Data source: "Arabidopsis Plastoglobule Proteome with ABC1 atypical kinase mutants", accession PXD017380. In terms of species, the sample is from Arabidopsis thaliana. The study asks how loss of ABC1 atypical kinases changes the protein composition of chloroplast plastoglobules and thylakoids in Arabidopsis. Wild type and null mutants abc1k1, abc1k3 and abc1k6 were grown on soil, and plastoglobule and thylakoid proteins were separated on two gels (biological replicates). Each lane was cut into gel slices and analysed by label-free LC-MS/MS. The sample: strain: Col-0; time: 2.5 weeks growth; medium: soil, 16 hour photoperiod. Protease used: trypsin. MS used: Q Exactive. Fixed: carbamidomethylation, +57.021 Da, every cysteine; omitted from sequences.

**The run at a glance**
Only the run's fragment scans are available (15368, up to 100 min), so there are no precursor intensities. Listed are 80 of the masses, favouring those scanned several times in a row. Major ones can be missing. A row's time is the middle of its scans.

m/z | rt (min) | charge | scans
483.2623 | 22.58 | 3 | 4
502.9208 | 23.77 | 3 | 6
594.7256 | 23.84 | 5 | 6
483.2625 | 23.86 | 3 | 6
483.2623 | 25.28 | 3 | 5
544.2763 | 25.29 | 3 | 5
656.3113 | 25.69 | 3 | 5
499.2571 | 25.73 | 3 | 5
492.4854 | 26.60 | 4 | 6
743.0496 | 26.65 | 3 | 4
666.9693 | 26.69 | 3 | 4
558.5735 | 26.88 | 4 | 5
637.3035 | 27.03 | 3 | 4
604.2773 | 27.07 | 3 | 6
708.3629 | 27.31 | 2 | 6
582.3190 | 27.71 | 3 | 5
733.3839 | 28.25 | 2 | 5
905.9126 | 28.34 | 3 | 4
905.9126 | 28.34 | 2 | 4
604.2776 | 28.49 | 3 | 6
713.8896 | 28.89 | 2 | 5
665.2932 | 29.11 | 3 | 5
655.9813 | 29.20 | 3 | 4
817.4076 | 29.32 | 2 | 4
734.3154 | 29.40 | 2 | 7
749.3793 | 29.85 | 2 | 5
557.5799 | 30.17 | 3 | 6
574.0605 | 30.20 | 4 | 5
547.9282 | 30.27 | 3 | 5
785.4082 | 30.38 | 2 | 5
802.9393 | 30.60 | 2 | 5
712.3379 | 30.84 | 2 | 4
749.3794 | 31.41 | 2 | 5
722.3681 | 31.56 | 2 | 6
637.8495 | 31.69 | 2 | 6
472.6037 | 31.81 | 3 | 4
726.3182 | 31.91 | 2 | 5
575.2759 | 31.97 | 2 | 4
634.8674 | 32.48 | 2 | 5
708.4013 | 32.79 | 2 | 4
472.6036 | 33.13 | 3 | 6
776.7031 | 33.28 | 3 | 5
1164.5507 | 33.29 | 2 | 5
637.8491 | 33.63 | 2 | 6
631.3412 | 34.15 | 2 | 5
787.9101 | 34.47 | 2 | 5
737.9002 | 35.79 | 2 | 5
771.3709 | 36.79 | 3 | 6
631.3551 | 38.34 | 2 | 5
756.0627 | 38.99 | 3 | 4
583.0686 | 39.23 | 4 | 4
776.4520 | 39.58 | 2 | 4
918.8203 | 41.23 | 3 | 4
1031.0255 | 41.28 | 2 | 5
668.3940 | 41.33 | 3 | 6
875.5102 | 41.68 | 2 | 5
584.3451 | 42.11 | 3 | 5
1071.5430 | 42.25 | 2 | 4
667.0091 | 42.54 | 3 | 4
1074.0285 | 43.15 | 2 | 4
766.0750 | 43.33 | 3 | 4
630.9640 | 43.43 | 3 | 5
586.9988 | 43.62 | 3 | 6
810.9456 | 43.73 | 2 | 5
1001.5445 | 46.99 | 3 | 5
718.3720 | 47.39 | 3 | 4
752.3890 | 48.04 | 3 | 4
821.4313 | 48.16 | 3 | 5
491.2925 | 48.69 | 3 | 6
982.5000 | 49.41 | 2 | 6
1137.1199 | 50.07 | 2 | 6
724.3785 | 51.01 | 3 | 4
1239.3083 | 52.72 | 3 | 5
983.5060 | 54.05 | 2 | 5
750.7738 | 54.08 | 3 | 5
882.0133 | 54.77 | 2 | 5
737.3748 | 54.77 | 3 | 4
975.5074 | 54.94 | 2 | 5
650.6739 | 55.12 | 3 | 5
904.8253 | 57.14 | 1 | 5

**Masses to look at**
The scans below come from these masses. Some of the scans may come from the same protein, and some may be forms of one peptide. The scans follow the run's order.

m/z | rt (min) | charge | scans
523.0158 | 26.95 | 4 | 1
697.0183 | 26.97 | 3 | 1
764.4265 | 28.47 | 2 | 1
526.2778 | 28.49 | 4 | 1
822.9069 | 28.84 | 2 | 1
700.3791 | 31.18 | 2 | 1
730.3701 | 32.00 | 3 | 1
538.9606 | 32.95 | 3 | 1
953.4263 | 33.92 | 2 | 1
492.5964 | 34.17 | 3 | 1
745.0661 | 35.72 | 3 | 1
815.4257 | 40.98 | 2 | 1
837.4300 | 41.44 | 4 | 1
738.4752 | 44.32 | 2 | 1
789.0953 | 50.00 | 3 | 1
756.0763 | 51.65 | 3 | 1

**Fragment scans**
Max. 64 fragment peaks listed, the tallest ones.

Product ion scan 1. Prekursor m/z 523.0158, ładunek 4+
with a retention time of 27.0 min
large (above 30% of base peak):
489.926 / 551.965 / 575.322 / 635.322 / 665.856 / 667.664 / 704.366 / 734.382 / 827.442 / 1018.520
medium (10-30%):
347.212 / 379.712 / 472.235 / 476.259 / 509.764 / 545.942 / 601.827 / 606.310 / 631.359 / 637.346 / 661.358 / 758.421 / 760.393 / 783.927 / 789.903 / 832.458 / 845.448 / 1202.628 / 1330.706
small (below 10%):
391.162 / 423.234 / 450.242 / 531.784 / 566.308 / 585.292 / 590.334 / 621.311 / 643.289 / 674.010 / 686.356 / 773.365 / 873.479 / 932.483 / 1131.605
Potential peptides:
1) ANSYSVHGAALGEKEVEATR (99%)
Assignments:
m/z 734.382: y14++
m/z 665.856: y13++
m/z 704.366: y6+
m/z 489.926: y14+++
m/z 575.322: y5+
m/z 827.442: y16++
m/z 1018.520: y9+
m/z 551.965: y16+++
m/z 635.322: y18+++
m/z 476.259: y4+
m/z 1330.706: y13+
m/z 832.458: y7+
m/z 606.310: y17+++
m/z 509.764: y9++
m/z 783.927: y15++
m/z 347.212: y3+
m/z 1202.628: y11+
m/z 637.346: y12++
m/z 601.827: y11++
m/z 566.308: y10++
m/z 686.356: y6-H2O+
m/z 1131.605: y10+

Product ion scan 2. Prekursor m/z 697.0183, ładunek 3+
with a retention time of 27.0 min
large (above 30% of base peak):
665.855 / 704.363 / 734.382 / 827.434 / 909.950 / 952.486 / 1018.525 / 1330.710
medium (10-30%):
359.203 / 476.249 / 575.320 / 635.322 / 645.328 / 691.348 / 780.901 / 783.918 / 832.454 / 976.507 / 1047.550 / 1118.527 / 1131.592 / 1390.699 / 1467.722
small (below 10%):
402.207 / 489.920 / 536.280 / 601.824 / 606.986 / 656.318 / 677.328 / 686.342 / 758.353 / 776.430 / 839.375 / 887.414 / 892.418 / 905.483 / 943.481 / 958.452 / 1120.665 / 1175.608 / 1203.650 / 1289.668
Same neutral mass as scan 1, in a different charge state and at about the same time. The peaks in common include scan 1's y10+, y11++, y13+, y13++, y14++, y15++, y16++ and y18+++.
Potential peptides:
1) ANSYSVHGAALGEKEVEATR (99%)
Assignments:
m/z 734.382: y14++
m/z 952.486: y18++
m/z 827.434: y16++
m/z 1330.710: y13+
m/z 665.855: y13++
m/z 704.363: y6+
m/z 1018.525: y9+
m/z 783.918: y15++
m/z 691.348: p-NH3+++
m/z 635.322: y18+++
m/z 575.320: y5+
m/z 1131.592: y10+
m/z 476.249: y4+
m/z 832.454: y7+
m/z 686.342: y6-H2O+
m/z 943.481: y8-H2O+
m/z 887.414: b9+
m/z 601.824: y11++
m/z 958.452: b10+

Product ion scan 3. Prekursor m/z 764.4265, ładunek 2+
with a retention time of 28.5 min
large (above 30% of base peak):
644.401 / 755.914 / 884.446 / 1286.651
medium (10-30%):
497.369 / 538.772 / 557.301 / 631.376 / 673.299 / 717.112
Potential peptides:
1) KLAEDNNVPLSSIK (60%)
Assignments:
m/z 644.401: y6+
m/z 1286.651: y12+
m/z 884.446: b8+
m/z 755.914: p-NH3++
m/z 557.301: b5+

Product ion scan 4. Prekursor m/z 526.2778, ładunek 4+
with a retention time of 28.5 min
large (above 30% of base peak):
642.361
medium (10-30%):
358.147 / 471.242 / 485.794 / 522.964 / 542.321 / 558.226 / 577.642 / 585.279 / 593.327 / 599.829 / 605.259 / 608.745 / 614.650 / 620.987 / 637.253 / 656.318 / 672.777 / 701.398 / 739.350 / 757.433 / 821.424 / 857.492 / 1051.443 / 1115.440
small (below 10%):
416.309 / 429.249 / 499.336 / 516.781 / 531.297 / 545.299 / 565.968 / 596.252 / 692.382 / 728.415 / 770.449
Potential peptides:
1) EIEM(ox)QKEDLLSKPEQIR (99%)
Assignments:
m/z 642.361: y5+
m/z 857.492: y7+
m/z 485.794: y8++
m/z 542.321: y9++
m/z 577.642: y14+++
m/z 770.449: y6+
m/z 429.249: y7++
m/z 728.415: y12++
m/z 545.299: y4+

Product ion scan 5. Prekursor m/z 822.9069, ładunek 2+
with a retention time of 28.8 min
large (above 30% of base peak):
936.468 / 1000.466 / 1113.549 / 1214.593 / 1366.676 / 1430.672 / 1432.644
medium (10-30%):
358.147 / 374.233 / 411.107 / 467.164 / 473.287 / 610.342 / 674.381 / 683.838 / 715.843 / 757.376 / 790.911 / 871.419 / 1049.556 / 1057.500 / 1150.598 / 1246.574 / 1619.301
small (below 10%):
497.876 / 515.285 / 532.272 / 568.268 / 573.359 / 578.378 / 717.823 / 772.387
Potential peptides:
1) TLSETLENM(ox)HALNR (99%)
Assignments:
m/z 1366.676: y12-CH4SO+
m/z 1430.672: y12+
m/z 1000.466: y8+
m/z 1113.549: y9+
m/z 1214.593: y10+
m/z 936.468: y8-CH4SO+
m/z 715.843: y12++
m/z 790.911: p-CH4SO++
m/z 1049.556: y9-CH4SO+
m/z 473.287: y4+
m/z 610.342: y5+
m/z 871.419: y7+
m/z 1150.598: y10-CH4SO+
m/z 757.376: y6+
m/z 683.838: y12-CH4SO++
m/z 772.387: y13++

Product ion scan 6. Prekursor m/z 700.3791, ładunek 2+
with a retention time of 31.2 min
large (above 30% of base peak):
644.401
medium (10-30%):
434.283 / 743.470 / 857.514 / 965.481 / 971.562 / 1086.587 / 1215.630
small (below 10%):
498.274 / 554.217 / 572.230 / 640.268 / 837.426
Potential peptides:
1) LAEDNNVPLSSIK (99%)
Assignments:
m/z 644.401: y6+
m/z 1086.587: y10+
m/z 1215.630: y11+
m/z 743.470: y7+
m/z 971.562: y9+
m/z 857.514: y8+
m/z 640.268: b6-NH3+

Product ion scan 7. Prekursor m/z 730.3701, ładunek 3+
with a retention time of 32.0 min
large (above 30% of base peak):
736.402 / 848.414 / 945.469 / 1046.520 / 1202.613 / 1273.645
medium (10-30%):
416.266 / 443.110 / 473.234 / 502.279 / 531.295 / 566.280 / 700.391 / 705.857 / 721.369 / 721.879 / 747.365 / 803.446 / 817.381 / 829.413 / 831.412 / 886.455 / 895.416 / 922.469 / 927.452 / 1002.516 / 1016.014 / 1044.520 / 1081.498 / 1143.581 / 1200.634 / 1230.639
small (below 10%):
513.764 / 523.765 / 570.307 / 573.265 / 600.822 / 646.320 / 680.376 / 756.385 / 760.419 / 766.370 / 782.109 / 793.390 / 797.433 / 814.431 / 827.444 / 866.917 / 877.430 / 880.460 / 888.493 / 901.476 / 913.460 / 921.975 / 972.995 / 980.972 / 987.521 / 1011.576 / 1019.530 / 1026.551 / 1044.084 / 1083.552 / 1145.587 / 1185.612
Potential peptides:
1) ASSTALFTHAGVTPTTDDQIR (99%)
Assignments:
m/z 945.469: y8+
m/z 1202.613: y11+
m/z 1046.520: y9+
m/z 1273.645: y12+
m/z 848.414: y7+
m/z 721.879: b15++
m/z 747.365: y6+
m/z 1143.581: b12+
m/z 473.234: y8++
m/z 1044.520: b11+
m/z 886.455: y16++
m/z 531.295: y4+
m/z 1016.014: y19++
m/z 927.452: y8-H2O+
m/z 922.469: y17++ isotope
m/z 416.266: y3+
m/z 705.857: y13++
m/z 756.385: y14++
m/z 1145.587: y10+
m/z 523.765: y9++
m/z 646.320: y5+
m/z 921.975: y17++
m/z 913.460: y17-NH3++
m/z 513.764: b11-H2O++

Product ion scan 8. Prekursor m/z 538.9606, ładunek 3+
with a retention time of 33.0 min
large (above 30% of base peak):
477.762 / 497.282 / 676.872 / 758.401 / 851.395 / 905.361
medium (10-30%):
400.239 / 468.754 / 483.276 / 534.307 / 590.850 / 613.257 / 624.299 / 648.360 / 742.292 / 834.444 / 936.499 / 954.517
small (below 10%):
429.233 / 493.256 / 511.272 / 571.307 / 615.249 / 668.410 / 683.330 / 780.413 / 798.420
Potential peptides:
1) VYGDIIPPNLSDRR (90%)
Assignments:
m/z 676.872: y12++
m/z 477.762: y8++
m/z 758.401: b7+
m/z 954.517: y8+
m/z 590.850: y10++
m/z 936.499: y8-H2O+
m/z 534.307: y9++
m/z 624.299: internal PPNLSD
m/z 468.754: y8-H2O++
m/z 648.360: y11++
m/z 429.233: y7++

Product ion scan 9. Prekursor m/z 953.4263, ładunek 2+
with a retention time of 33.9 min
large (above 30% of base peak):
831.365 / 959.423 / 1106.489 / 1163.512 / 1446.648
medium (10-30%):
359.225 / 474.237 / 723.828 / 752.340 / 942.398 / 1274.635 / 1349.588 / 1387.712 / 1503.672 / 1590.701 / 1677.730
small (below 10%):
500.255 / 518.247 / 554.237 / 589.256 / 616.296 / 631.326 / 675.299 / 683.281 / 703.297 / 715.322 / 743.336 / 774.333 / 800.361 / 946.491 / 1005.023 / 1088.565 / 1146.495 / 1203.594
Potential peptides:
1) VESSGPWGFQGANDDSPR (99%)
Assignments:
m/z 1163.512: y11+
m/z 831.365: y8+
m/z 1446.648: y13+
m/z 1106.489: y10+
m/z 959.423: y9+
m/z 723.828: y13++
m/z 1503.672: y14+
m/z 1349.588: y12+
m/z 942.398: y9-NH3+
m/z 1677.730: y16+
m/z 752.340: y14++
m/z 1590.701: y15+
m/z 474.237: y4+
m/z 703.297: y6+
m/z 1146.495: y11-NH3+
m/z 774.333: y7+
m/z 743.336: b7+
m/z 715.322: y13-NH3++
m/z 589.256: y5+
m/z 800.361: b8+
m/z 675.299: y12++

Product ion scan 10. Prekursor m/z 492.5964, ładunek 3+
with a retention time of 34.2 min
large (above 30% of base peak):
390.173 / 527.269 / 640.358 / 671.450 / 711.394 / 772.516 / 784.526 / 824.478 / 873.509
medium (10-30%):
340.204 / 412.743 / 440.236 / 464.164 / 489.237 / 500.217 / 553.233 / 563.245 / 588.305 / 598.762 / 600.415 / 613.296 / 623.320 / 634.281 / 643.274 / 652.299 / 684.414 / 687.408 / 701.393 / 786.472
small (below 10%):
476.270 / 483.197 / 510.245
Potential peptides:
1) M(ox)EIYVLALSQHR (99%)
Assignments:
m/z 711.394: y6+
m/z 527.269: y4+
m/z 640.358: y5+
m/z 824.478: y7+
m/z 390.173: b3+
m/z 634.281: b5-H2O+
m/z 588.305: b5-CH4SO+
m/z 623.320: y5-NH3+
m/z 440.236: y3+
m/z 701.393: b6-CH4SO+
m/z 412.743: y7++
m/z 553.233: b4+
m/z 652.299: b5+
m/z 489.237: b4-CH4SO+
m/z 510.245: y4-NH3+

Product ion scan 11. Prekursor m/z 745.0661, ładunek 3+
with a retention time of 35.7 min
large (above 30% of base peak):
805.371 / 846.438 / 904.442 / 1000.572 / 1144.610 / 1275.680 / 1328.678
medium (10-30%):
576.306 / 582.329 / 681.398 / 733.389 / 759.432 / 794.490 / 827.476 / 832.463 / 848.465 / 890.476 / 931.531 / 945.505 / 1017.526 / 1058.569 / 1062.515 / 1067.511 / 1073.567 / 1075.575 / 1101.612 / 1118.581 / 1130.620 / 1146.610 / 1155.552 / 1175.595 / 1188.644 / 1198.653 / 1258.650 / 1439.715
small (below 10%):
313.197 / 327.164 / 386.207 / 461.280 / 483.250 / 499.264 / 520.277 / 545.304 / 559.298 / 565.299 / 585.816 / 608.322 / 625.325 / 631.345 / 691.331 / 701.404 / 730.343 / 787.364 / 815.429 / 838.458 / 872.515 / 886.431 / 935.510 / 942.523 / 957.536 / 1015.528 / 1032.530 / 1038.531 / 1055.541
Potential peptides:
1) VPTNGLVLYTGTIVNDDGKEK (99%)
Assignments:
m/z 904.442: y8+
m/z 805.371: y7+
m/z 1175.595: y11+
m/z 1017.526: y9+
m/z 794.490: b8+
m/z 1198.653: b12-H2O+
m/z 582.329: b6+
m/z 681.398: b7+
m/z 1439.715: y13+
m/z 1118.581: y10+
m/z 1058.569: y20-H2O++
m/z 1258.650: y12-H2O+
m/z 576.306: y5+
m/z 957.536: b9+
m/z 461.280: y4+
m/z 565.299: b6-NH3+
m/z 886.431: y8-H2O+
m/z 787.364: y7-H2O+
m/z 691.331: y6+
m/z 386.207: internal TNGL

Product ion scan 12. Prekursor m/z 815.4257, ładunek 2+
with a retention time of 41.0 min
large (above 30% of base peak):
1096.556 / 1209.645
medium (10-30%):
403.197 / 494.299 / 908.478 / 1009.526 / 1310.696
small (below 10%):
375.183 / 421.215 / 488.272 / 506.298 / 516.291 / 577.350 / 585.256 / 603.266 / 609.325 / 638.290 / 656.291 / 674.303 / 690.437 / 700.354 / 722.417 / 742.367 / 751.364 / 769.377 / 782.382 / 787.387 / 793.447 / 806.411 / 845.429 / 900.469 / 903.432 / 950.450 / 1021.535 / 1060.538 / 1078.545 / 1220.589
Potential peptides:
1) VGYTISTDALDALYK (99%)
Assignments:
m/z 1096.556: y10+
m/z 1209.645: y11+
m/z 1310.696: y12+
m/z 1009.526: y9+
m/z 403.197: b4-H2O+
m/z 908.478: y8+
m/z 494.299: y4+
m/z 793.447: y7+
m/z 1021.535: b10+
m/z 421.215: b4+
m/z 609.325: y5+
m/z 722.417: y6+
m/z 1078.545: y10-H2O+
m/z 516.291: b5-H2O+
m/z 806.411: p-H2O++

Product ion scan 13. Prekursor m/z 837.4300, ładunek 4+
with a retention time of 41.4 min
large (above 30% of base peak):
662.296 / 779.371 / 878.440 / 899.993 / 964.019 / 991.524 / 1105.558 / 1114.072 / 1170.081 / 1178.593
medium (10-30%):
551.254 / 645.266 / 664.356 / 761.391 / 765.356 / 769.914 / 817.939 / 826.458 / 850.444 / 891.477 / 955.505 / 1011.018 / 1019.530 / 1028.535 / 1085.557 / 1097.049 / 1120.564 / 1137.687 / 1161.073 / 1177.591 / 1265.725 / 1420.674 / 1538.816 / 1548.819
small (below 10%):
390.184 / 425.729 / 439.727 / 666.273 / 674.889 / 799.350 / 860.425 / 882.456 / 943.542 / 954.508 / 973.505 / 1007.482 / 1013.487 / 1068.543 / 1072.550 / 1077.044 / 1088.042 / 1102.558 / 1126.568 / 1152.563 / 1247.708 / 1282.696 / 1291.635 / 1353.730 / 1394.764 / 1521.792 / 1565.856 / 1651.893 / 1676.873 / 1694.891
Potential peptides: unidentified

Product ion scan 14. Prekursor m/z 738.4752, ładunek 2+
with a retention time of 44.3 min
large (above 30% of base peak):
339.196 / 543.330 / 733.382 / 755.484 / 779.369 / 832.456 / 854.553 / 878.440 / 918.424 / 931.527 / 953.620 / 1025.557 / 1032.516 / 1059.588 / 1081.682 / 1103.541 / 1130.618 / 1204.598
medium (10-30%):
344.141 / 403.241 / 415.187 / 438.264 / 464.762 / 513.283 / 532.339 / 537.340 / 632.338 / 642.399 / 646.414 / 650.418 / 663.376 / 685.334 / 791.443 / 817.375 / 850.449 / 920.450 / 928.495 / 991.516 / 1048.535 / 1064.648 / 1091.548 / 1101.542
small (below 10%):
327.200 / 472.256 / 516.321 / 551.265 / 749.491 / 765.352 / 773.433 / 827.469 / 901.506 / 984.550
Potential peptides:
1) IAPIQVVIVPIWK (99%)
Assignments:
m/z 543.330: y4+
m/z 854.553: y7+
m/z 1081.682: y9+
m/z 953.620: y8+
m/z 755.484: y6+
m/z 642.399: y5+
m/z 537.340: internal PIQVV
m/z 1064.648: y9-NH3+
m/z 646.414: y11++

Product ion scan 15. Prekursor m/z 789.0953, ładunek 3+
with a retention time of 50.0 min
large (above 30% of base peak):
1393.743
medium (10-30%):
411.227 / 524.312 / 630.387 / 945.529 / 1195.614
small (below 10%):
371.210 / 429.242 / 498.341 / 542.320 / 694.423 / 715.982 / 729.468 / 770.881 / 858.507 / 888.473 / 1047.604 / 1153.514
Potential peptides:
1) DVLTILGLM(ox)PTSYSEVLEQLK (45%)
2) DVLTIIGLM(ox)PTSYSEVLEQLK (45%)
Leucine and isoleucine cannot be told apart here.
Assignments (best match):
m/z 1393.743: y12+
m/z 1195.614: y10+
m/z 945.529: y8+
m/z 411.227: b4-H2O+
m/z 524.312: b5-H2O+
m/z 630.387: y5+
m/z 429.242: b4+
m/z 858.507: y7+
m/z 729.468: y6+
m/z 770.881: y13++
m/z 694.423: b7-H2O+
m/z 542.320: b5+

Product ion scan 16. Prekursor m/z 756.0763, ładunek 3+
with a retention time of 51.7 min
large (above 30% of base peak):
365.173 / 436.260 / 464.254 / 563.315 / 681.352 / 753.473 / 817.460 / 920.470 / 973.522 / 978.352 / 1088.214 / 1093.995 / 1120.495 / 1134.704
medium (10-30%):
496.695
Potential peptides:
1) (pyro)-QPVGVVGAITPWNFPLAM(ox)ITR (60%)
Assignments:
m/z 817.460: y7+
m/z 464.254: b5+
m/z 563.315: b6+
m/z 681.352: y11++

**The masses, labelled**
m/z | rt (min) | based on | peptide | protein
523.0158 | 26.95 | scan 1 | ANSYSVHGAALGEKEVEATR | TKL-1 (or a close relative)
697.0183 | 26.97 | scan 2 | ANSYSVHGAALGEKEVEATR | TKL-1 (or a close relative)
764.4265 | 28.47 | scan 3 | KLAEDNNVPLSSIK (uncertain) | At3g13930, if the peptide is right
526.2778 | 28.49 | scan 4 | EIEM(ox)QKEDLLSKPEQIR | PETs
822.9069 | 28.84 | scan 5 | TLSETLENM(ox)HALNR | HEMA1
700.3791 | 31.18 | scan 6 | LAEDNNVPLSSIK | At3g13930
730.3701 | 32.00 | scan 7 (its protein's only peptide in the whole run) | ASSTALFTHAGVTPTTDDQIR | hypothetical protein (A0A7G2EF98) (rests on one peptide)
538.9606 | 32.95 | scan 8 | VYGDIIPPNLSDRR | ALDH5F1
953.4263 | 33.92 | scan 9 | VESSGPWGFQGANDDSPR | Large ribosomal subunit protein bL9c (A0A7G2EQ94)
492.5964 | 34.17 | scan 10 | M(ox)EIYVLALSQHR | HEMA1 (or a close relative)
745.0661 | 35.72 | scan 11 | VPTNGLVLYTGTIVNDDGKEK | ERF1-2
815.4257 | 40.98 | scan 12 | VGYTISTDALDALYK | EMB3003
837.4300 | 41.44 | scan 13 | unknown | -
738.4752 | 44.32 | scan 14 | IAPIQVVIVPIWK | OVA6
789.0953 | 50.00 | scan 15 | DVLTILGLM(ox)PTSYSEVLEQLK (I or L uncertain) | SYCO
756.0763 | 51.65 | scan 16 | (pyro)-QPVGVVGAITPWNFPLAM(ox)ITR (uncertain) | ALDH5F1, if the peptide is right

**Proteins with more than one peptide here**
- Scans 5 and 10: 2 peptides of Glutamyl-tRNA reductase 1, chloroplastic (HEMA1, P42804). These scans cover residues 147-158 and 508-521 of its 543 residues. 1 of the peptides could also come from a close relative.